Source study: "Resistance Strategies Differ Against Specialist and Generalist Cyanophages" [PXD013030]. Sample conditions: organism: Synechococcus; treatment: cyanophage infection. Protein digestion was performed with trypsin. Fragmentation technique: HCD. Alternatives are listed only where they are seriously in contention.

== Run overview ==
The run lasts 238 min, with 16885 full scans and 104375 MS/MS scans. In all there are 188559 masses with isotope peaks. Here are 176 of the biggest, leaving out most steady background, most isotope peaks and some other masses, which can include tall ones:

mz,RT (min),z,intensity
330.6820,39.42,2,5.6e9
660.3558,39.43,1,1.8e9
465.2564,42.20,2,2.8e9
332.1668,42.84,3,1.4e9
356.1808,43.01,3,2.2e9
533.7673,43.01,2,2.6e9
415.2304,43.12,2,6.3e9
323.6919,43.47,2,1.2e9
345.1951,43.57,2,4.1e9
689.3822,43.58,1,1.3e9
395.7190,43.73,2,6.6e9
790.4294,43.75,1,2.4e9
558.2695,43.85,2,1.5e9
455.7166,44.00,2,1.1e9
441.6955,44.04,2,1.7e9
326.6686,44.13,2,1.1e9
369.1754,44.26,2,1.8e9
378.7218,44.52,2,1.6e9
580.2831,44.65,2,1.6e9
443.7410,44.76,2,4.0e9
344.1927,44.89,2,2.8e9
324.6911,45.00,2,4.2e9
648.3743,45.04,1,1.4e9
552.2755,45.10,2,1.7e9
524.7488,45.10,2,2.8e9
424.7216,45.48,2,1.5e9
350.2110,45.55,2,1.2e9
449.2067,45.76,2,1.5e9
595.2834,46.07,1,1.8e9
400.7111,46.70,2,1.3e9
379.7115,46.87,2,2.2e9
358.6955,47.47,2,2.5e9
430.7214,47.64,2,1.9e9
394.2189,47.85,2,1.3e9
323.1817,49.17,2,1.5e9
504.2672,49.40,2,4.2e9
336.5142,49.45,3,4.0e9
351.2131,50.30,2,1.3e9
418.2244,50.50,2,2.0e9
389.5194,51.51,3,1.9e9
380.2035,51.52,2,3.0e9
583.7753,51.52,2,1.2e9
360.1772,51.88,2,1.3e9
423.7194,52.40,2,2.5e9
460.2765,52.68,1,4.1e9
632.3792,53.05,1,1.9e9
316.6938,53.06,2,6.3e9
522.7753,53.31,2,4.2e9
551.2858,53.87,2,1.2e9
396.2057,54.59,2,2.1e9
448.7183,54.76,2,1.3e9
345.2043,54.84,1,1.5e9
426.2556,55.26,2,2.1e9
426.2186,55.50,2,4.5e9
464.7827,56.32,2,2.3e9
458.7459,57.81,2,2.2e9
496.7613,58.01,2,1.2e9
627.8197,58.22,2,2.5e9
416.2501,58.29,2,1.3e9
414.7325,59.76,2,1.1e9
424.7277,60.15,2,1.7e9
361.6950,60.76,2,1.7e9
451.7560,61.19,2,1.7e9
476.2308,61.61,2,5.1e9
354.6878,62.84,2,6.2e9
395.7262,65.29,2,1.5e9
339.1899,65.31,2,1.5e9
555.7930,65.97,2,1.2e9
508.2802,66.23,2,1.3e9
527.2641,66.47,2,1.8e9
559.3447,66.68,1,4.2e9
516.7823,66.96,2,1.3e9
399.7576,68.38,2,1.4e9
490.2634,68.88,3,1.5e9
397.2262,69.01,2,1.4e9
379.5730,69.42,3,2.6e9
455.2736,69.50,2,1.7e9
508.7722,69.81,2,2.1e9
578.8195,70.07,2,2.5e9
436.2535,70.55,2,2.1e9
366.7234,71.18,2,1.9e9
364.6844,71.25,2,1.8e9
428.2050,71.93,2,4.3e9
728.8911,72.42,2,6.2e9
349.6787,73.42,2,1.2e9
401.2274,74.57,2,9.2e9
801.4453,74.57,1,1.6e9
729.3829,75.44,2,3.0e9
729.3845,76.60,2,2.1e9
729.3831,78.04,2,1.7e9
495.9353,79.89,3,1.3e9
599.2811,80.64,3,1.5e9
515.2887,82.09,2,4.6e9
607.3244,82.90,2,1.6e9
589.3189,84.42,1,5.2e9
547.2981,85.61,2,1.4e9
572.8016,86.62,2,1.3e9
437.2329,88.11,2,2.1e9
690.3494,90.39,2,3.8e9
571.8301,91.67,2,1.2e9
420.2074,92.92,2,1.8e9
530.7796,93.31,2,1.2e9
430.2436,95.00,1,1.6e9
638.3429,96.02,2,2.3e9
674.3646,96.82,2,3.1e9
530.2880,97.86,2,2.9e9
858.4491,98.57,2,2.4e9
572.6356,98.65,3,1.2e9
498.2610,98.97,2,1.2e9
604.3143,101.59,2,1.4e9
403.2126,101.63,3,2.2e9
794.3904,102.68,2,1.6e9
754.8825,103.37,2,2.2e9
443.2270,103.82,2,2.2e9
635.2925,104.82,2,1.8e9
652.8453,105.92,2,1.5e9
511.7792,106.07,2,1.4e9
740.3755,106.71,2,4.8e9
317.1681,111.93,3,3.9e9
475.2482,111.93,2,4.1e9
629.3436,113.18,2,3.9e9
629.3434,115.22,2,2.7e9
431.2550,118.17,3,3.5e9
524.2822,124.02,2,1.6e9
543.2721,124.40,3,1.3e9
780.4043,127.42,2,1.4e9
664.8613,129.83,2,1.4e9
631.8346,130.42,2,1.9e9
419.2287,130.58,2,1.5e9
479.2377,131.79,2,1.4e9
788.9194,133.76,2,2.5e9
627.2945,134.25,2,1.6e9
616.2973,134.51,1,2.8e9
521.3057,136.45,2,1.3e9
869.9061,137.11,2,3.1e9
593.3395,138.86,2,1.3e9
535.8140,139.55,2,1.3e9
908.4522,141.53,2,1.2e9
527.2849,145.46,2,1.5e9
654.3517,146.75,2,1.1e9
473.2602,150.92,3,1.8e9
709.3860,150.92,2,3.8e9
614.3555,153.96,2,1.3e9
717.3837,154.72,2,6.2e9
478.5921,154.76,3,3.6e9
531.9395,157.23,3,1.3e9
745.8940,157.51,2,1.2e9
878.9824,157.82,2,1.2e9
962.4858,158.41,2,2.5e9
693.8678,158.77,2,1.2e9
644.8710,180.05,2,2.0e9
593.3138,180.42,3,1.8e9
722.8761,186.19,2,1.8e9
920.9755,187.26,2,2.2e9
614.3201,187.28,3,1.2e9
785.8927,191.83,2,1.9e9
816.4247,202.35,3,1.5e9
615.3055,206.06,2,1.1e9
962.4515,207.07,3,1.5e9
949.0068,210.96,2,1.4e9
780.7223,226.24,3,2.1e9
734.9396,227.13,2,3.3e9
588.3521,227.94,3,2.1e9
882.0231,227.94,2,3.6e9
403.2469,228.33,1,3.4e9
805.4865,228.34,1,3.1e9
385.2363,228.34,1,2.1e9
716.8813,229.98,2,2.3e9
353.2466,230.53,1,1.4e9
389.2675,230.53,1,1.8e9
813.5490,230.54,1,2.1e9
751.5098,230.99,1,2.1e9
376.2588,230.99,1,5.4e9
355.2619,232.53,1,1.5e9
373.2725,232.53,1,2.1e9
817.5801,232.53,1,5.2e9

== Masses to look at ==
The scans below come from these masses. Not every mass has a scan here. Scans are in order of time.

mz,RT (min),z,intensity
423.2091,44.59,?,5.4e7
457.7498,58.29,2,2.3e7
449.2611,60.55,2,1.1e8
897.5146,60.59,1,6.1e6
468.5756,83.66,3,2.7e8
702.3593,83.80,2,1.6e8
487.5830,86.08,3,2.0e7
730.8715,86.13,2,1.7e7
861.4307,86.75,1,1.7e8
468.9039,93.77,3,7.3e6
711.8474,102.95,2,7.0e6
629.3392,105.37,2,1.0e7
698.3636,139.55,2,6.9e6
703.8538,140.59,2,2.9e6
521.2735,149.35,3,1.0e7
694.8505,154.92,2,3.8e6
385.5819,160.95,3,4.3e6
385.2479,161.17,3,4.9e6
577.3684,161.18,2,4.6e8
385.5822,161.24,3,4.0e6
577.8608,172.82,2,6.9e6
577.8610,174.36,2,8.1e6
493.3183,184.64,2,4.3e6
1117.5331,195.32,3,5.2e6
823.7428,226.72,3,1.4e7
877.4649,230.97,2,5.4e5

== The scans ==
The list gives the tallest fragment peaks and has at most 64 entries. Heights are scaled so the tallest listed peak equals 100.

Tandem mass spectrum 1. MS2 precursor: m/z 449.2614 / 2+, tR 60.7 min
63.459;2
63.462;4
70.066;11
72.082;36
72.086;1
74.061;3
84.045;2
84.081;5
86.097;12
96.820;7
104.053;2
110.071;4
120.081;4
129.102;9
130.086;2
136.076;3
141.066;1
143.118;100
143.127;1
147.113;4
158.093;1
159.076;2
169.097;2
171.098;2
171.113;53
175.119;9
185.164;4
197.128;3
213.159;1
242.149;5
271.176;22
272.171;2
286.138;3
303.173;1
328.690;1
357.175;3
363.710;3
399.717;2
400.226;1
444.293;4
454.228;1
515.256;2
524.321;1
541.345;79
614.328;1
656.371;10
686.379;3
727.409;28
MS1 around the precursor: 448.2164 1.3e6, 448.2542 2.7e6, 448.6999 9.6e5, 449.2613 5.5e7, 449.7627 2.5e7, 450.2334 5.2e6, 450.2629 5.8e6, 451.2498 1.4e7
Sequence: AVADPAVVR
Estimated probability: 99%
Alternatives: none
Peak labels: {"imm(P)": 70.066, "imm(V)": 72.082, "a(2)": 143.118, "y(1)-NH3": 158.093, "internal-PA": 169.097, "b(2)": 171.113, "y(1)": 175.119, "b(3)": 242.149, "y(5)++": 271.176, "internal-VAD": 286.138, "y(6)++": 328.690, "b(4)": 357.175, "y(4)": 444.293, "b(5)": 454.228, "y(5)-NH3": 524.321, "y(5)": 541.345, "y(6)": 656.371, "y(7)": 727.409}

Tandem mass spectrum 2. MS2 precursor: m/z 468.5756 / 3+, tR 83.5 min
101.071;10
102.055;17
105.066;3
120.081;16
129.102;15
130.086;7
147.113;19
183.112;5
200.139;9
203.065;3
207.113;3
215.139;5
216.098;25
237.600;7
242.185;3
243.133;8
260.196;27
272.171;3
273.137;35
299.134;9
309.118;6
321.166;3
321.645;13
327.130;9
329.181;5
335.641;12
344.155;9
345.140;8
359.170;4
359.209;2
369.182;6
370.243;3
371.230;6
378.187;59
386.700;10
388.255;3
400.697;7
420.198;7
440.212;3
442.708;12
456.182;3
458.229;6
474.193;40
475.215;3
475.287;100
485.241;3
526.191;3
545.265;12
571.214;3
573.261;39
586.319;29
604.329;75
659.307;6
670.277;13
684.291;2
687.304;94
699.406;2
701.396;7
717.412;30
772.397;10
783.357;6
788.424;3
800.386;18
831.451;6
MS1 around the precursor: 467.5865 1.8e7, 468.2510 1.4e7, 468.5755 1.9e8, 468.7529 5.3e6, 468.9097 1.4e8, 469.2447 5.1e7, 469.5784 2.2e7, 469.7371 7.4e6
Sequence: SDRDVNLESQLK
Estimated probability: 99%
Alternatives: none
Peak labels: {"imm(Q)": 101.071, "imm(E)": 102.055, "y(1)-H2O": 129.102, "y(1)-NH3": 130.086, "y(1)": 147.113, "b(2)": 203.065, "internal-LE-CO": 215.139, "internal-SQ": 216.098, "b(4)++": 237.600, "y(2)-H2O": 242.185, "internal-LE": 243.133, "y(2)": 260.196, "internal-ESQ-H2O": 327.130, "internal-SQL": 329.181, "b(6)-NH3++": 335.641, "b(6)++": 344.155, "internal-ESQ": 345.140, "b(3)": 359.170, "y(6)++": 359.209, "y(3)-H2O": 370.243, "y(3)-NH3": 371.230, "y(3)": 388.255, "b(7)++": 400.697, "b(4)-H2O": 456.182, "b(4)": 474.193, "y(4)": 475.287, "a(5)": 545.265, "b(5)": 573.261, "y(5)-H2O": 586.319, "y(5)": 604.329, "a(6)": 659.307, "b(6)-NH3": 670.277, "b(6)": 687.304, "y(6)-H2O": 699.406, "y(6)": 717.412, "a(7)": 772.397, "b(7)-NH3": 783.357, "b(7)": 800.386, "y(7)": 831.451}

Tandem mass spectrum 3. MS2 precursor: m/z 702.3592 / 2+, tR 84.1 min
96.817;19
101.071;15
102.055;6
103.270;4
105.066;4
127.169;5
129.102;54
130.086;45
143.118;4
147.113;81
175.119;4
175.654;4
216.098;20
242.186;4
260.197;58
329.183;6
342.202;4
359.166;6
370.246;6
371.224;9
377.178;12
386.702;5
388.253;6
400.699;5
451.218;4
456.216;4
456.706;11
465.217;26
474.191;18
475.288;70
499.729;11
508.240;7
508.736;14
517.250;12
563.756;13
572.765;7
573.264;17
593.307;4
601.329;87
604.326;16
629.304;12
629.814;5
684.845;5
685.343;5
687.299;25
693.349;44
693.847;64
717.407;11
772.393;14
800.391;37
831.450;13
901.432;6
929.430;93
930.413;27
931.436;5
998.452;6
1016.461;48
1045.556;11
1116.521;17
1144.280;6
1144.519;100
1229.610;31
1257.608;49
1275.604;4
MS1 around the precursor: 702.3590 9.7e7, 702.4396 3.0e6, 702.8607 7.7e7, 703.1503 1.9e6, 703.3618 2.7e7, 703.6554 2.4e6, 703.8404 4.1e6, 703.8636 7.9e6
The same neutral mass as scan 2, in a different charge state. The peaks in common include that scan's b(7)++, y(1), y(2), y(3), y(4), y(5), y(6) and y(7).
Sequence: SDRDVNLESQLK
Estimated probability: 99%
Alternatives: none
Peak labels: {"imm(Q)": 101.071, "imm(E)": 102.055, "y(1)-H2O": 129.102, "y(1)-NH3": 130.086, "y(1)": 147.113, "internal-SQ": 216.098, "y(2)-H2O": 242.186, "y(2)": 260.197, "internal-SQL": 329.183, "b(3)": 359.166, "y(3)-H2O": 370.246, "y(3)-NH3": 371.224, "y(3)": 388.253, "b(7)++": 400.699, "b(8)-H2O++": 456.216, "b(8)-NH3++": 456.706, "b(8)++": 465.217, "b(4)": 474.191, "y(4)": 475.288, "b(9)-H2O++": 499.729, "b(9)++": 508.736, "b(10)-H2O++": 563.756, "b(10)++": 572.765, "b(5)": 573.264, "y(10)++": 601.329, "y(5)": 604.326, "b(11)++": 629.304, "b(6)": 687.299, "precursor-H2O++": 693.349, "precursor-NH3++": 693.847, "y(6)": 717.407, "a(7)": 772.393, "b(7)": 800.391, "y(7)": 831.450, "a(8)": 901.432, "b(8)": 929.430, "b(9)-H2O": 998.452, "b(9)": 1016.461, "y(9)": 1045.556, "a(10)": 1116.521, "b(10)": 1144.519, "a(11)": 1229.610, "b(11)": 1257.608}

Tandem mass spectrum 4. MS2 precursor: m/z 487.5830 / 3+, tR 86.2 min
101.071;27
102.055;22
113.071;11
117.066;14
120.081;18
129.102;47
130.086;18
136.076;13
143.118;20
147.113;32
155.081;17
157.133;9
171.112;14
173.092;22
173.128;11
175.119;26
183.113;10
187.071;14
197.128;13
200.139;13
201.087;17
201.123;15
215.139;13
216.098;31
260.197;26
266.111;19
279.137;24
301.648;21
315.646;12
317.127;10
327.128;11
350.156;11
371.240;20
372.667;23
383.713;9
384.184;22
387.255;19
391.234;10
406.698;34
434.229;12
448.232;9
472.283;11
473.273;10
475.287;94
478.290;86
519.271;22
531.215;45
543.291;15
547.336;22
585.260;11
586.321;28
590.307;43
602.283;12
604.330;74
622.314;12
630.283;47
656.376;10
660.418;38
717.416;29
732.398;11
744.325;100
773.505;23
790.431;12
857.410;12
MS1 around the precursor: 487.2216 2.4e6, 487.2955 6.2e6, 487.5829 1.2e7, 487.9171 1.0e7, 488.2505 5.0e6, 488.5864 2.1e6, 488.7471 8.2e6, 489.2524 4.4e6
Compared with scan 2, this peptide measures about 57.02 Da heavier. Shared peaks include that scan's y(1), y(2), y(4), y(5) and y(6). Moved by the same mass, divided by the ion's charge: scan 2's b(4) to 531.215, b(4)++ to 266.111, b(5) to 630.283, b(6) to 744.325, b(6)++ to 372.667.
Sequence: [Carbamidomethyl]-SDRDVNLESQLK
Estimated probability: 60%
Alternatives: SDRD[Carbamidomethyl]VNLESQLK - 5%; SD[Carbamidomethyl]RDVNLESQLK - 5%
Too few site-determining ions to place the modification firmly.
Peak labels for the leading candidate: {"imm(Q)": 101.071, "imm(E)": 102.055, "a(1)": 117.066, "y(1)-H2O": 129.102, "y(1)-NH3": 130.086, "y(1)": 147.113, "y(2)": 260.197, "b(4)++": 266.111, "b(5)++": 315.646, "b(6)++": 372.667, "y(4)": 475.287, "b(4)": 531.215, "y(5)-H2O": 586.321, "y(5)": 604.330, "b(5)": 630.283, "y(6)": 717.416, "b(6)": 744.325, "b(7)": 857.410}

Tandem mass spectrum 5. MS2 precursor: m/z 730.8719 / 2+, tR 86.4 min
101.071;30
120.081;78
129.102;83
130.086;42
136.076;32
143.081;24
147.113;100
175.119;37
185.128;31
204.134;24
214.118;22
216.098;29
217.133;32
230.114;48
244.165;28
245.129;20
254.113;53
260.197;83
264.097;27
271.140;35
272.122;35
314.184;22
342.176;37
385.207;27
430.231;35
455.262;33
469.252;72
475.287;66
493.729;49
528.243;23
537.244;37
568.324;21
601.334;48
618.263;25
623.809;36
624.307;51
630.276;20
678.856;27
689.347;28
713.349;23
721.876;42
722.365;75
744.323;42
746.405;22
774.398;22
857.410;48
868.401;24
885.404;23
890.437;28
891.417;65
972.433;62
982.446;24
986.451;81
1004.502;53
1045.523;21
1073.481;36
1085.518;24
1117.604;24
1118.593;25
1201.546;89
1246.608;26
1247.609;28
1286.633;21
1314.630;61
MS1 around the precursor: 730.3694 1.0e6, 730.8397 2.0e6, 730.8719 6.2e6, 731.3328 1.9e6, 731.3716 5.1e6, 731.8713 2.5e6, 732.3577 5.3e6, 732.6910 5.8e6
Sequence: SD[Carbamidomethyl]RDVNLESQLK
Estimated probability: 40%
Alternatives: [Carbamidomethyl]-SDRDVNLESQLK - 20%
Too few site-determining ions to place the modification firmly.
Peak labels for the leading candidate: {"imm(Q)": 101.071, "y(1)-H2O": 129.102, "y(1)-NH3": 130.086, "y(1)": 147.113, "y(2)": 260.197, "y(4)": 475.287, "b(8)++": 493.729, "b(9)-H2O++": 528.243, "b(9)++": 537.244, "y(10)++": 601.334, "b(5)": 630.276, "precursor-H2O++": 721.876, "precursor-NH3++": 722.365, "b(6)": 744.323, "b(7)": 857.410, "b(8)": 986.451, "b(9)": 1073.481, "b(10)": 1201.546, "a(11)": 1286.633, "b(11)": 1314.630}

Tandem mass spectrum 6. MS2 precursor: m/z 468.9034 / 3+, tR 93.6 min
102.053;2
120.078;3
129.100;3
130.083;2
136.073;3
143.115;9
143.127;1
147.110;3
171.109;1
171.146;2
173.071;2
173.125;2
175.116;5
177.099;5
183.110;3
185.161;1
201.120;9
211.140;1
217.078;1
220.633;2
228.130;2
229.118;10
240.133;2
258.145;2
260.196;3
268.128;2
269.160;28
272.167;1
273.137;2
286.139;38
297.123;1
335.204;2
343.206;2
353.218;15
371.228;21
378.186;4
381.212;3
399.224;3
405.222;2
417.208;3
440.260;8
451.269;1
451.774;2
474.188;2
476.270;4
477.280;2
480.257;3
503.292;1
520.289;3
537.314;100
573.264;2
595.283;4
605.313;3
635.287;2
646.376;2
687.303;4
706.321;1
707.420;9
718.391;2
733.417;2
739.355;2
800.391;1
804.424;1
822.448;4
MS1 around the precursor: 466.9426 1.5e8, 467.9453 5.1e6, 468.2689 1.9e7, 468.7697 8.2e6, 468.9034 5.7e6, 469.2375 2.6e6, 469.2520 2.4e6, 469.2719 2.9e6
Against scan 2, this peptide measures about 0.98 Da heavier. Recurring here: scan 2's b(4), b(5), b(6), b(7) and y(2). Shifted by that mass: scan 2's y(4) to 476.270, y(5) to 605.313, y(6) to 718.391.
Sequence: SDRDVNLESQ[Deamidated]LK
Estimated probability: 85%
Alternatives: none
Peak labels: {"y(2)": 260.196, "y(3)-H2O": 371.228, "b(4)": 474.188, "y(4)": 476.270, "b(5)": 573.264, "y(5)": 605.313, "b(6)": 687.303, "y(6)": 718.391, "b(7)": 800.391}

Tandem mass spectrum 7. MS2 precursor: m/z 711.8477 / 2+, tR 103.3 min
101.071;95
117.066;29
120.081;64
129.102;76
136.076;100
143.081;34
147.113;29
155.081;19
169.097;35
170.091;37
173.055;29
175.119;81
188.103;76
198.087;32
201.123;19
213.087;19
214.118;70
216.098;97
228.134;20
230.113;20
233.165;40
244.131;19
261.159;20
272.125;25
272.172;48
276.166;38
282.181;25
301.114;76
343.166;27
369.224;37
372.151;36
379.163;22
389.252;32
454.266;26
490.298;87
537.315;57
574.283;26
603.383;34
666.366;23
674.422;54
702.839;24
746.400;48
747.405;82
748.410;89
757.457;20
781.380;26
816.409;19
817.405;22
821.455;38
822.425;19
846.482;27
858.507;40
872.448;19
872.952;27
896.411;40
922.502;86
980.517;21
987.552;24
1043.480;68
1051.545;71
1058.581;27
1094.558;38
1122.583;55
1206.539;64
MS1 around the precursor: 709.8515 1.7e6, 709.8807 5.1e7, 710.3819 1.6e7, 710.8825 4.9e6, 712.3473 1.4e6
Sequence: GDQAETM[Oxidation]ALTLTR
Estimated probability: 99%
Alternatives: none
Peak labels: {"imm(Q)": 101.071, "b(2)": 173.055, "y(1)": 175.119, "y(2)": 276.166, "b(3)": 301.114, "b(4)": 372.151, "y(3)": 389.252, "y(4)": 490.298, "y(5)": 603.383, "y(6)": 674.422, "precursor-H2O++": 702.839, "y(7)-CH4SO": 757.457, "y(7)": 821.455, "y(8)-CH4SO": 858.507, "y(8)": 922.502, "y(9)-CH4SO": 987.552, "y(9)": 1051.545, "y(10)-CH4SO": 1058.581, "y(10)": 1122.583}

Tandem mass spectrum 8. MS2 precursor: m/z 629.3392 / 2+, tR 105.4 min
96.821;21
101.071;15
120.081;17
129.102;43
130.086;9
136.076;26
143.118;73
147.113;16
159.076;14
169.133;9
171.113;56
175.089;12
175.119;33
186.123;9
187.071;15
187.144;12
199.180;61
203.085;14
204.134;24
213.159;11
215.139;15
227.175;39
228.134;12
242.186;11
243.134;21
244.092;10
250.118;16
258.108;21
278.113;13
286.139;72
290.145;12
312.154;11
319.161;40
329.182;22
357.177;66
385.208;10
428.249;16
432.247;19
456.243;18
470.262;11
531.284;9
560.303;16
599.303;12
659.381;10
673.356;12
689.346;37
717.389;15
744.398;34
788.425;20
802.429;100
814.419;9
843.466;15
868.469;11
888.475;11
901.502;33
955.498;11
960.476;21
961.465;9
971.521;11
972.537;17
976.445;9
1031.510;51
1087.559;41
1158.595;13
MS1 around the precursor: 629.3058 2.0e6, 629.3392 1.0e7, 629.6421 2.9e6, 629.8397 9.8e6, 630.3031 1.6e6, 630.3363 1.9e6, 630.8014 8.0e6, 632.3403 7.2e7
Sequence: VADAVIEQLN[Deamidated]GK
Estimated probability: 99%
Alternatives: none
Peak labels: {"imm(Q)": 101.071, "y(1)-H2O": 129.102, "y(1)-NH3": 130.086, "a(2)": 143.118, "y(1)": 147.113, "internal-AD-CO": 159.076, "b(2)": 171.113, "y(2)-H2O": 186.123, "internal-AD": 187.071, "y(2)": 204.134, "internal-VI": 213.159, "internal-IE-CO": 215.139, "internal-IE": 243.134, "internal-EQ": 258.108, "b(3)": 286.139, "y(3)": 319.161, "a(4)": 329.182, "b(4)": 357.177, "a(5)": 428.249, "y(4)": 432.247, "b(5)": 456.243, "internal-VIEQ": 470.262, "y(5)": 560.303, "y(6)": 689.346, "y(7)": 802.429, "y(8)": 901.502, "y(9)": 972.537, "y(10)": 1087.559, "y(11)": 1158.595}

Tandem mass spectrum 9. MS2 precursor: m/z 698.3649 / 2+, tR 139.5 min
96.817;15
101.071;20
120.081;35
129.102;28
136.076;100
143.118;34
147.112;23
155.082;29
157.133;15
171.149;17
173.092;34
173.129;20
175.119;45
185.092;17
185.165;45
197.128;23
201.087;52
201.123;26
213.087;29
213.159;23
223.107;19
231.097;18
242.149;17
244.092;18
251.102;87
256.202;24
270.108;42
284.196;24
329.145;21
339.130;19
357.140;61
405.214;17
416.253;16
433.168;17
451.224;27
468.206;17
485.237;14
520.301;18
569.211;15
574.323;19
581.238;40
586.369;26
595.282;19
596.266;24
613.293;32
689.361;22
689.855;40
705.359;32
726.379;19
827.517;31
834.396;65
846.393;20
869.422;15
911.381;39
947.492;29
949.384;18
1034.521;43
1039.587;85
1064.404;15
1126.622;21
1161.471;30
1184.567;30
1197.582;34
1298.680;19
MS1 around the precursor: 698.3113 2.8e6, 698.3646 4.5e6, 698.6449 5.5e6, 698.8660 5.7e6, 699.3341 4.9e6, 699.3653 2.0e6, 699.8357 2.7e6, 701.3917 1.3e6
Sequence: PGDSPDQLNALIR
Estimated probability: 99%
Alternatives: none
Peak labels: {"imm(Q)": 101.071, "b(2)": 155.082, "y(1)": 175.119, "b(3)": 270.108, "a(4)": 329.145, "b(4)-H2O": 339.130, "b(4)": 357.140, "y(9)++": 520.301, "y(5)": 586.369, "precursor-H2O++": 689.361, "precursor-NH3++": 689.855, "y(7)": 827.517, "y(9)": 1039.587, "y(10)": 1126.622, "y(12)": 1298.680}

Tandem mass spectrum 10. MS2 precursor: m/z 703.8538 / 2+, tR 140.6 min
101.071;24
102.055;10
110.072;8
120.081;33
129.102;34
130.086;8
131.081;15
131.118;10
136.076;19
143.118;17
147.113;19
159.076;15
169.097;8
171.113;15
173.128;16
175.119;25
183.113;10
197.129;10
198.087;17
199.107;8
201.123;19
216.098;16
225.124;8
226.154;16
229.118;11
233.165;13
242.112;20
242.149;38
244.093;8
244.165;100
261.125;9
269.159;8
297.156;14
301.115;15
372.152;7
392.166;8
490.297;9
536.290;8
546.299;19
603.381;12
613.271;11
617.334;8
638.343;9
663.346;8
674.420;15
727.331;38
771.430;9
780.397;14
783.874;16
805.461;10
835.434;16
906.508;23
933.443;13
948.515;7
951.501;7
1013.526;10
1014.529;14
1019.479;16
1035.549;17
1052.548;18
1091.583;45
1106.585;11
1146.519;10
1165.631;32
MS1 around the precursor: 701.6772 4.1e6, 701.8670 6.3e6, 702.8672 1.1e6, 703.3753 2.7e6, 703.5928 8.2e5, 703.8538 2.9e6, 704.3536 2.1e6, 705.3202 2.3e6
Compared with scan 7, this peptide measures about 15.99 Da lighter. The peaks in common include scan 7's b(3), b(4), y(1), y(4), y(5) and y(6). Shifted by that mass: scan 7's y(7) to 805.461, y(8) to 906.508, y(9) to 1035.549, y(10) to 1106.585.
Sequence: GDQAETMALTLTR
Estimated probability: 90%
Alternatives: none
Peak labels: {"imm(Q)": 101.071, "imm(E)": 102.055, "y(1)": 175.119, "b(3)": 301.115, "b(4)": 372.152, "y(4)": 490.297, "y(5)": 603.381, "y(6)": 674.420, "y(7)": 805.461, "y(8)": 906.508, "y(9)": 1035.549, "y(10)": 1106.585}

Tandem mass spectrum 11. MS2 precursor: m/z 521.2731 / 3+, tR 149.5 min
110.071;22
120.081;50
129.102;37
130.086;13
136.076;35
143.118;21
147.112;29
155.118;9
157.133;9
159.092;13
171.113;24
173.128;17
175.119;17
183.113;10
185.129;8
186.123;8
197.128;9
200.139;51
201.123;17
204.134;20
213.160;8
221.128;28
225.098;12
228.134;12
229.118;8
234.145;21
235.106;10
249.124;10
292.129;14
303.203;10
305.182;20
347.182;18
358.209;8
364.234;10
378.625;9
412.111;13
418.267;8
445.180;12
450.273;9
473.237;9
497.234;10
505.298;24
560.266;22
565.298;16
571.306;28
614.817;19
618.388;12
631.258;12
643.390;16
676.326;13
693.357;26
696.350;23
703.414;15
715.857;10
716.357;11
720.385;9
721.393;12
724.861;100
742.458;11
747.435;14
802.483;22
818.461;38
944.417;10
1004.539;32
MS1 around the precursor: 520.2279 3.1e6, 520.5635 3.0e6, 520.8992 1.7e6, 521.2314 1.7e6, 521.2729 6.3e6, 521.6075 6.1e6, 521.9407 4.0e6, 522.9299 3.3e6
Sequence: LGYSHWAELSLASK
Estimated probability: 99%
Alternatives: none
Peak labels: {"imm(H)": 110.071, "y(1)-H2O": 129.102, "y(1)-NH3": 130.086, "imm(Y)": 136.076, "a(2)": 143.118, "y(1)": 147.112, "internal-LA-CO": 157.133, "imm(W)": 159.092, "b(2)": 171.113, "internal-LA": 185.129, "y(4)-NH3++": 201.123, "internal-SH": 225.098, "y(2)": 234.145, "y(3)": 305.182, "y(4)": 418.267, "internal-GYSH": 445.180, "y(5)": 505.298, "y(10)++": 571.306, "y(11)++": 614.817, "y(6)": 618.388, "y(12)++": 696.350, "y(13)-H2O++": 715.857, "y(13)-H2O++ M+1": 716.357, "y(13)++": 724.861, "y(8)": 818.461, "b(8)": 944.417, "y(9)": 1004.539}

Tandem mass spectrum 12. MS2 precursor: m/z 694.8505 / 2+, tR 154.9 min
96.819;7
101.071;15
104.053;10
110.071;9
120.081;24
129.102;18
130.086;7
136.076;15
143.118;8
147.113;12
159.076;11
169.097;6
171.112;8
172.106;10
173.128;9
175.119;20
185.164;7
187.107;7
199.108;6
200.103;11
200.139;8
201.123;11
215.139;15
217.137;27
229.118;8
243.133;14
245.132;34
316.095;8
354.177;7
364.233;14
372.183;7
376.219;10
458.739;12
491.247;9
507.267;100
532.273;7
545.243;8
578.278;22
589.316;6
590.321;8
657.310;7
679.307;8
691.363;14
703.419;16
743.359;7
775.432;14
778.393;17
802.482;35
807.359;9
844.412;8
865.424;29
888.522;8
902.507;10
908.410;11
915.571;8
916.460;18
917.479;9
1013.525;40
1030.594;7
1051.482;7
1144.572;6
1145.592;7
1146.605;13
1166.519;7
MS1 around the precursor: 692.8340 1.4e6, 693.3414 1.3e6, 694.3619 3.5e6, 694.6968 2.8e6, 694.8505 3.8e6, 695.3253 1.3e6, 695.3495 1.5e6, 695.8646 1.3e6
Sequence: MLMPPLDSESLR
Estimated probability: 90%
Alternatives: none
Peak labels: {"imm(M)": 104.053, "y(1)": 175.119, "a(2)": 217.137, "b(2)": 245.132, "y(8)++": 458.739, "y(9)++": 507.267, "y(9)": 1013.525, "y(10)": 1144.572}

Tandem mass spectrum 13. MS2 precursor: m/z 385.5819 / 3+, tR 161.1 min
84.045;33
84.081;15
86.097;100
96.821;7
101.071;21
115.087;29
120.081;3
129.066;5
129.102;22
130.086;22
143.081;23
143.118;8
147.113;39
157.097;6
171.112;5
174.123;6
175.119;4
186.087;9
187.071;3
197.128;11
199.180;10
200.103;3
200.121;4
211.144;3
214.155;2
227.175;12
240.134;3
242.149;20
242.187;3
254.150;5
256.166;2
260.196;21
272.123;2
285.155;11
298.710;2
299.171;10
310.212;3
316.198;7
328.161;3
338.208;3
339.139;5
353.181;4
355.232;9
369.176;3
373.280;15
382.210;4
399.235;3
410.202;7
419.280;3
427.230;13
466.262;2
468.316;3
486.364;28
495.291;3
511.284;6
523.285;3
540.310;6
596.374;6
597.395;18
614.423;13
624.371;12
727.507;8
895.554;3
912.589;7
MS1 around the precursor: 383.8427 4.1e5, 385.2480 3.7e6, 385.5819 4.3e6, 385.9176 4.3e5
Sequence: AAVGQLQLLIK picked at isotope +1
Estimated probability: 99%
Alternatives: none
Peak labels: {"imm(Q-NH3)": 84.045, "imm(K-NH3)": 84.081, "imm(L/I)": 86.097, "imm(Q)": 101.071, "a(2)": 115.087, "y(1)-H2O": 129.102, "y(1)-NH3": 130.086, "b(2)": 143.081, "internal-AV-CO": 143.118, "y(1)": 147.113, "internal-VG": 157.097, "internal-AV": 171.112, "internal-GQ": 186.087, "internal-LL-CO": 199.180, "a(3)": 214.155, "internal-LL": 227.175, "b(3)": 242.149, "y(2)-H2O": 242.187, "y(2)": 260.196, "internal-VGQ": 285.155, "b(4)": 299.171, "internal-LQL": 355.232, "y(3)": 373.280, "a(5)": 399.235, "b(5)-NH3": 410.202, "b(5)": 427.230, "internal-LQLL": 468.316, "y(4)": 486.364, "b(6)-NH3": 523.285, "b(6)": 540.310, "y(5)-NH3": 597.395, "y(5)": 614.423, "y(6)": 727.507, "y(8)-NH3": 895.554, "y(8)": 912.589}

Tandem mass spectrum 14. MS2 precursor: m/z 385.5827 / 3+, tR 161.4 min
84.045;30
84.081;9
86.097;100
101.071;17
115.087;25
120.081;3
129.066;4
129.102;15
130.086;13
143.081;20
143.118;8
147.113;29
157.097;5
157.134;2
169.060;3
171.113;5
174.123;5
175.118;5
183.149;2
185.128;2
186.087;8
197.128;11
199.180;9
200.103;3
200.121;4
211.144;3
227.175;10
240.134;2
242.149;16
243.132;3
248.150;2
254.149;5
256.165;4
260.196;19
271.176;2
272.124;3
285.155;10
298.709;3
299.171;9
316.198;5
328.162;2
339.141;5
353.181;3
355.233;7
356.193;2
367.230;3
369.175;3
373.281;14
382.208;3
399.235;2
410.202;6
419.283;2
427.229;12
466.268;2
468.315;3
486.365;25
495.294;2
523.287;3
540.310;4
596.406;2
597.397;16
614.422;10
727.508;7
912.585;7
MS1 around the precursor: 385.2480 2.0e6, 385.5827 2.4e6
Sequence: AAVGQLQLLIK picked at isotope +1
Estimated probability: 99%
Alternatives: none
Peak labels: {"imm(Q-NH3)": 84.045, "imm(K-NH3)": 84.081, "imm(L/I)": 86.097, "imm(Q)": 101.071, "a(2)": 115.087, "y(1)-H2O": 129.102, "y(1)-NH3": 130.086, "b(2)": 143.081, "internal-AV-CO": 143.118, "y(1)": 147.113, "internal-VG": 157.097, "internal-AV": 171.113, "internal-GQ": 186.087, "internal-LL-CO": 199.180, "internal-LL": 227.175, "b(3)": 242.149, "y(2)": 260.196, "a(4)": 271.176, "internal-VGQ": 285.155, "b(4)": 299.171, "internal-LQL": 355.233, "internal-AVGQ": 356.193, "y(3)": 373.281, "a(5)": 399.235, "b(5)-NH3": 410.202, "b(5)": 427.229, "internal-LQLL": 468.315, "y(4)": 486.365, "b(6)-NH3": 523.287, "b(6)": 540.310, "y(5)-NH3": 597.397, "y(5)": 614.422, "y(6)": 727.508, "y(8)": 912.585}

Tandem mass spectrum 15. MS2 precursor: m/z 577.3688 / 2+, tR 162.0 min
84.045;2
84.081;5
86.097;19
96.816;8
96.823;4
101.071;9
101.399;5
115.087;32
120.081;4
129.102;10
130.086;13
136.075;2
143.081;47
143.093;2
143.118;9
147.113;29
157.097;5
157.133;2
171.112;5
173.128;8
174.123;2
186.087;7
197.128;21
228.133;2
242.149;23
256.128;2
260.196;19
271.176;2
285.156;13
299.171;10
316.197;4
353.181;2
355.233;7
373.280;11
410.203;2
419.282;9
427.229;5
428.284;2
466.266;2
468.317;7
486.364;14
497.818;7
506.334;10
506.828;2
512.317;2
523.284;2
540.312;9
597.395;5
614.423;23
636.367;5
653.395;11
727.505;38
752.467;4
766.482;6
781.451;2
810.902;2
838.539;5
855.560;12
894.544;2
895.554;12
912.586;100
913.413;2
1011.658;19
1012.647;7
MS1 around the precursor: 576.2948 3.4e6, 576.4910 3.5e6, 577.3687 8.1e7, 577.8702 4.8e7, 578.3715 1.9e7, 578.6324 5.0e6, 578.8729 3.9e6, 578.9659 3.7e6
Sequence: AAVGQLQLLIK
Estimated probability: 99%
Alternatives: none
Peak labels: {"imm(Q-NH3)": 84.045, "imm(K-NH3)": 84.081, "imm(L/I)": 86.097, "imm(Q)": 101.071, "a(2)": 115.087, "y(1)-H2O": 129.102, "y(1)-NH3": 130.086, "b(2)": 143.081, "internal-AV-CO": 143.118, "y(1)": 147.113, "internal-VG": 157.097, "internal-AV": 171.112, "internal-GQ": 186.087, "internal-AVG": 228.133, "b(3)": 242.149, "y(2)": 260.196, "a(4)": 271.176, "internal-VGQ": 285.156, "b(4)": 299.171, "internal-LQL": 355.233, "y(3)": 373.280, "b(5)-NH3": 410.203, "b(5)": 427.229, "y(7)++": 428.284, "internal-LQLL": 468.317, "y(4)": 486.364, "y(9)-NH3++": 497.818, "y(9)++": 506.334, "a(6)": 512.317, "b(6)-NH3": 523.284, "b(6)": 540.312, "y(5)-NH3": 597.395, "y(5)": 614.423, "y(6)": 727.505, "b(8)": 781.451, "y(7)-NH3": 838.539, "y(7)": 855.560, "b(9)": 894.544, "y(8)-NH3": 895.554, "y(8)": 912.586, "y(9)": 1011.658}

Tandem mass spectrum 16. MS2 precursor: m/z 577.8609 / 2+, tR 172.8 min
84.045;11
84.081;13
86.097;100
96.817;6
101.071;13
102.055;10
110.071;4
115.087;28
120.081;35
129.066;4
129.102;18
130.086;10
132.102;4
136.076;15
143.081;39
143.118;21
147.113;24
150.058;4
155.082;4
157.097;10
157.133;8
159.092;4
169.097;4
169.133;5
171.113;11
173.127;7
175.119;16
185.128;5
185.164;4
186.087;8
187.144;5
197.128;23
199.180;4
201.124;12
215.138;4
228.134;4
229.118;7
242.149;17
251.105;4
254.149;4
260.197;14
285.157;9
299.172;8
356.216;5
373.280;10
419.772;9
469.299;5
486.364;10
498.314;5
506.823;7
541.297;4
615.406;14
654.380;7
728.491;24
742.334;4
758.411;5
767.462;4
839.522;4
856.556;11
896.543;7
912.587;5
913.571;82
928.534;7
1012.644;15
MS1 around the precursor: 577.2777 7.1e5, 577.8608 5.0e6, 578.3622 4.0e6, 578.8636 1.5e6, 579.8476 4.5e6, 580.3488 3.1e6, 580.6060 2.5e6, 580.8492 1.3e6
Compared with scan 15, the neutral mass is about 0.98 Da heavier. Recurring here: scan 15's b(2), b(3), b(4), y(1), y(2), y(3) and y(4). Moved by the same mass: scan 15's y(5) to 615.406, y(6) to 728.491, y(7) to 856.556, y(8) to 913.571, y(9) to 1012.644.
Sequence: AAVGQLQ[Deamidated]LLIK
Estimated probability: 99%
Alternatives: none
Peak labels: {"imm(Q-NH3)": 84.045, "imm(K-NH3)": 84.081, "imm(L/I)": 86.097, "imm(Q)": 101.071, "a(2)": 115.087, "y(1)-H2O": 129.102, "y(1)-NH3": 130.086, "b(2)": 143.081, "internal-AV-CO": 143.118, "y(1)": 147.113, "internal-VG": 157.097, "internal-AV": 171.113, "internal-GQ": 186.087, "internal-AVG": 228.134, "b(3)": 242.149, "y(2)": 260.197, "internal-VGQ": 285.157, "b(4)": 299.172, "internal-LQ[Deamidated]L": 356.216, "y(3)": 373.280, "internal-LQ[Deamidated]LL": 469.299, "y(4)": 486.364, "y(9)-NH3++": 498.314, "y(9)++": 506.823, "y(5)": 615.406, "y(6)": 728.491, "y(7)-NH3": 839.522, "y(7)": 856.556, "y(8)-NH3": 896.543, "y(8)": 913.571, "y(9)": 1012.644}

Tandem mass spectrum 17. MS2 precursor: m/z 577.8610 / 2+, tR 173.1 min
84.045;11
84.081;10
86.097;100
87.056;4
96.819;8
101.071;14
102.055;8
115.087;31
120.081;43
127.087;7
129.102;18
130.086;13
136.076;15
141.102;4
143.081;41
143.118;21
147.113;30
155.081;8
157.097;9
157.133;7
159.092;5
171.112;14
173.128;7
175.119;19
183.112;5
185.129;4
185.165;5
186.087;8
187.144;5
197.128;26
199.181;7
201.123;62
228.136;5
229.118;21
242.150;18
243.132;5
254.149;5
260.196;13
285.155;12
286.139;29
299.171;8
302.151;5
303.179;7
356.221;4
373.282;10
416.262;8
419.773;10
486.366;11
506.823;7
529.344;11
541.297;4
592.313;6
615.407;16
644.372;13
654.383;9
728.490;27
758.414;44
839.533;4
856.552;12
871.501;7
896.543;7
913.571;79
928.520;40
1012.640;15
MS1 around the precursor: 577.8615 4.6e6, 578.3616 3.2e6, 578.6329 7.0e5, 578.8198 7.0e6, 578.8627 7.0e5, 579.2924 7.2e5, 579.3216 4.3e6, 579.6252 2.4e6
Same precursor as scan 16 and at about the same time. Recurring here: scan 16's y(3), y(4), y(5), y(6), y(7), y(8), y(9) and y(9)++.
Sequence: AAVGQLQ[Deamidated]LLIK
Estimated probability: 99%
Alternatives: none
Peak labels: {"imm(Q-NH3)": 84.045, "imm(K-NH3)": 84.081, "imm(L/I)": 86.097, "imm(Q)": 101.071, "a(2)": 115.087, "y(1)-H2O": 129.102, "y(1)-NH3": 130.086, "b(2)": 143.081, "internal-AV-CO": 143.118, "y(1)": 147.113, "internal-VG": 157.097, "internal-AV": 171.112, "internal-GQ": 186.087, "internal-AVG": 228.136, "b(3)": 242.150, "internal-LQ[Deamidated]": 243.132, "y(2)": 260.196, "internal-VGQ": 285.155, "b(4)": 299.171, "y(3)": 373.282, "y(4)": 486.366, "y(9)++": 506.823, "y(5)": 615.407, "y(6)": 728.490, "y(7)": 856.552, "y(8)-NH3": 896.543, "y(8)": 913.571, "y(9)": 1012.640}

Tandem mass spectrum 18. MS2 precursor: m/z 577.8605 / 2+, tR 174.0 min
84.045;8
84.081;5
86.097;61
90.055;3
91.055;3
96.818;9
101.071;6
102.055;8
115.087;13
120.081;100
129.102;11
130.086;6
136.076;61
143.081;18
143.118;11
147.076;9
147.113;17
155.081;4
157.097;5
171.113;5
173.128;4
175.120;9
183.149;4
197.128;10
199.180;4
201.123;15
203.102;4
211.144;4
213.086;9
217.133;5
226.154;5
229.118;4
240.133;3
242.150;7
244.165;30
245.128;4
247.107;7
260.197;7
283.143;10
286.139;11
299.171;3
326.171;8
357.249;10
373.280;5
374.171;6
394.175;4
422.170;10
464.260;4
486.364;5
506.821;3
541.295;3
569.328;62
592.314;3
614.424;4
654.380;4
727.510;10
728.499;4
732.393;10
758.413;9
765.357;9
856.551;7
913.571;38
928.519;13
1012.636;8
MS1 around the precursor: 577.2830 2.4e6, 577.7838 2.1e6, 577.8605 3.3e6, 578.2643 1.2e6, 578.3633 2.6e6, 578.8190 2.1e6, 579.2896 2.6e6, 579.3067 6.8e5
Same precursor as scan 16. A modification may sit on another residue here, which would move the fragments between the two sites. The peaks in common include that scan's y(1), y(2), y(3), y(4), y(7), y(8), y(9) and y(9)++.
Sequence: AAVGQ[Deamidated]LQLLIK
Estimated probability: 98%
Alternatives: none
Peak labels: {"imm(Q-NH3)": 84.045, "imm(K-NH3)": 84.081, "imm(L/I)": 86.097, "imm(Q)": 101.071, "a(2)": 115.087, "y(1)-H2O": 129.102, "y(1)-NH3": 130.086, "b(2)": 143.081, "y(1)": 147.113, "b(3)": 242.150, "y(2)": 260.197, "internal-VGQ[Deamidated]": 286.139, "b(4)": 299.171, "y(3)": 373.280, "y(4)": 486.364, "y(9)++": 506.821, "b(6)": 541.295, "y(5)": 614.424, "y(6)": 727.510, "y(7)": 856.551, "y(8)": 913.571, "y(9)": 1012.636}

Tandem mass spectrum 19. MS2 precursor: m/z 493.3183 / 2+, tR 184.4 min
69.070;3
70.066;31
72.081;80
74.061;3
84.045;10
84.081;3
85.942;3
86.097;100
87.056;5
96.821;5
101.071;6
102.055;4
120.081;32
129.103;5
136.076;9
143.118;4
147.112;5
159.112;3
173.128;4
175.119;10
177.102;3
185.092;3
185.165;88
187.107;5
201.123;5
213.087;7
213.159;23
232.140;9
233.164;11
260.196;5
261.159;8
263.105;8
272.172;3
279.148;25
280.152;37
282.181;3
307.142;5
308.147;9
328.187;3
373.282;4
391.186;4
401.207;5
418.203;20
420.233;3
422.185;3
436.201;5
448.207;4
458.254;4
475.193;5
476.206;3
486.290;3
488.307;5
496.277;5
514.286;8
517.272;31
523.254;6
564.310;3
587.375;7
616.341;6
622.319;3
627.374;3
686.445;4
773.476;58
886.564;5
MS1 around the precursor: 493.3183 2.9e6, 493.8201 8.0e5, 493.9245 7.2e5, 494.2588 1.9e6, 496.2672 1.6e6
Sequence: VISVVDLLK
Estimated probability: 99%
Alternatives: none
Peak labels: {"imm(V)": 72.081, "imm(K-NH3)": 84.081, "imm(L/I)": 86.097, "y(1)-H2O": 129.103, "y(1)": 147.112, "internal-SV-CO": 159.112, "internal-IS-CO": 173.128, "a(2)": 185.165, "internal-SV": 187.107, "internal-IS": 201.123, "b(2)": 213.159, "y(2)": 260.196, "b(3)-H2O": 282.181, "internal-VDL": 328.187, "y(3)": 373.282, "y(4)": 488.307, "y(5)": 587.375, "y(6)": 686.445, "y(7)": 773.476, "y(8)": 886.564}

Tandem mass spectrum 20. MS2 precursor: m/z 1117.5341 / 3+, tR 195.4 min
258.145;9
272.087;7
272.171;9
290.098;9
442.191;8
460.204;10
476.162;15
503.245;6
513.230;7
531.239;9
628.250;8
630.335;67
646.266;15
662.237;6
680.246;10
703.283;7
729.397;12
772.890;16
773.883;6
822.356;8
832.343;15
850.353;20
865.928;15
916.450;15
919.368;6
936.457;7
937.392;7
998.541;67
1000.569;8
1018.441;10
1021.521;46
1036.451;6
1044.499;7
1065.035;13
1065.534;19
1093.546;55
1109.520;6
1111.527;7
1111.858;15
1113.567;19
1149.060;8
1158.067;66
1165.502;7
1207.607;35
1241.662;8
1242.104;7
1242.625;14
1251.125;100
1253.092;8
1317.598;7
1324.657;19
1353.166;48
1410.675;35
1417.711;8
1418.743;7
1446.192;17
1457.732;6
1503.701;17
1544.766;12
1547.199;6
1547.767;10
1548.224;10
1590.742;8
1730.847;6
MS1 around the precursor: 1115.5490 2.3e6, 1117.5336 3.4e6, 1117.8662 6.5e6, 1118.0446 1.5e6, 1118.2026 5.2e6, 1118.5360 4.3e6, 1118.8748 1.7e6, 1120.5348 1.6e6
Sequence: GISSDADGFSVEGSPLTWSSEKDPTAVPWTAR
Estimated probability: 99%
Alternatives: none
Peak labels: {"b(3)": 258.145, "internal-SSD-H2O": 272.087, "internal-SSD": 290.098, "b(5)-H2O": 442.191, "b(5)": 460.204, "a(6)": 503.245, "b(6)-H2O": 513.230, "b(6)": 531.239, "b(7)-H2O": 628.250, "y(5)": 630.335, "b(7)": 646.266, "b(8)": 703.283, "y(6)": 729.397, "y(14)++": 772.890, "a(9)": 822.356, "b(9)-H2O": 832.343, "b(9)": 850.353, "y(15)++": 865.928, "y(16)++": 916.450, "b(10)": 937.392, "y(9)": 998.541, "b(11)-H2O": 1018.441, "y(18)++": 1021.521, "b(11)": 1036.451, "y(19)++": 1065.035, "y(19)++ M+1": 1065.534, "y(20)++": 1093.546, "precursor-H2O+++": 1111.527, "precursor-NH3+++": 1111.858, "y(10)": 1113.567, "y(21)-H2O++": 1149.060, "y(21)++": 1158.067, "b(12)": 1165.502, "y(22)++": 1207.607, "y(11)": 1241.662, "y(23)-H2O++": 1242.104, "y(23)++": 1251.125, "y(24)++": 1324.657, "y(25)++": 1353.166, "y(26)++": 1410.675, "y(27)++": 1446.192, "y(13)": 1457.732, "y(28)++": 1503.701, "y(14)": 1544.766, "y(30)++": 1590.742, "y(15)": 1730.847}

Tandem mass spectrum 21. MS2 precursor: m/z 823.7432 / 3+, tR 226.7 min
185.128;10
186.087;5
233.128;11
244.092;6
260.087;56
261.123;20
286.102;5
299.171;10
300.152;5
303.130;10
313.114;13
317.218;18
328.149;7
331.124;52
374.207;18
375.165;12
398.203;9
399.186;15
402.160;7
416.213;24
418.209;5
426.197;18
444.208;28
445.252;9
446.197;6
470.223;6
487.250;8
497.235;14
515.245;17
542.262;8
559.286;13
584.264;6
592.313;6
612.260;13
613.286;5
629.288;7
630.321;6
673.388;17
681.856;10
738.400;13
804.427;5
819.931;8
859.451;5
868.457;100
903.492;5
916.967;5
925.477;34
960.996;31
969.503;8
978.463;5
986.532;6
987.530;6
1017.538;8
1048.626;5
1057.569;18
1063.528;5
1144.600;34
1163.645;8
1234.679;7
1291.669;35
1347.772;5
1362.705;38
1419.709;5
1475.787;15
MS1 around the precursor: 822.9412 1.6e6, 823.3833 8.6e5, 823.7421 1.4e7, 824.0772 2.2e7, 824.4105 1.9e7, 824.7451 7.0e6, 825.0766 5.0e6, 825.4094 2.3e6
Sequence: no reliable match

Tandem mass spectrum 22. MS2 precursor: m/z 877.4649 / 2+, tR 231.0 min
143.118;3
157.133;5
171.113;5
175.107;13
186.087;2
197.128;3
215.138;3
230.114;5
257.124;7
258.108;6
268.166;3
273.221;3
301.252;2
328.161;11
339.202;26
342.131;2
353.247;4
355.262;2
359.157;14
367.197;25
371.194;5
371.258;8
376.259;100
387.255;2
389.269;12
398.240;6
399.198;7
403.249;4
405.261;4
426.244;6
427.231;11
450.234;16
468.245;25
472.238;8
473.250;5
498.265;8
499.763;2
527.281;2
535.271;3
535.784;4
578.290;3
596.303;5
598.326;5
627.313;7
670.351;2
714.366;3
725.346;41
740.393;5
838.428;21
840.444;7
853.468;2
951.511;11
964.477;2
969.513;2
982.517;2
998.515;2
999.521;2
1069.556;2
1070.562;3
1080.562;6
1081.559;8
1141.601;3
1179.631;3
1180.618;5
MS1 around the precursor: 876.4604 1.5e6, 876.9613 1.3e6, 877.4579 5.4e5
Sequence: unidentified

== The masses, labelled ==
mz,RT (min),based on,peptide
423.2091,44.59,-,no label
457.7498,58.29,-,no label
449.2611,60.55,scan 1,AVADPAVVR
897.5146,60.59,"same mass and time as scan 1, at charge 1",AVADPAVVR
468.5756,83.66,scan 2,SDRDVNLESQLK
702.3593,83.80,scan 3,SDRDVNLESQLK
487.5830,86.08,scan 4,[Carbamidomethyl]-SDRDVNLESQLK (uncertain)
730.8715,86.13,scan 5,SD[Carbamidomethyl]RDVNLESQLK (only a guess)
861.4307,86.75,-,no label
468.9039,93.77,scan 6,SDRDVNLESQ[Deamidated]LK
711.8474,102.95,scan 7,GDQAETM[Oxidation]ALTLTR
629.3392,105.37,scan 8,VADAVIEQLN[Deamidated]GK
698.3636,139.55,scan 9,PGDSPDQLNALIR
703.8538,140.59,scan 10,GDQAETMALTLTR
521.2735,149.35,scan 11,LGYSHWAELSLASK
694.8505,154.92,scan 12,MLMPPLDSESLR
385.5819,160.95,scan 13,AAVGQLQLLIK picked at isotope +1
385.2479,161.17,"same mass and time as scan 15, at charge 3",AAVGQLQLLIK
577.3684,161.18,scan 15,AAVGQLQLLIK
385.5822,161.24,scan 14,AAVGQLQLLIK picked at isotope +1
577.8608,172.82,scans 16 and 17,AAVGQLQ[Deamidated]LLIK
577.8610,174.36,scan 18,AAVGQ[Deamidated]LQLLIK
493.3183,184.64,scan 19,VISVVDLLK
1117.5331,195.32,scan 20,GISSDADGFSVEGSPLTWSSEKDPTAVPWTAR
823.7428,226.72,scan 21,no label
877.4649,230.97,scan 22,no label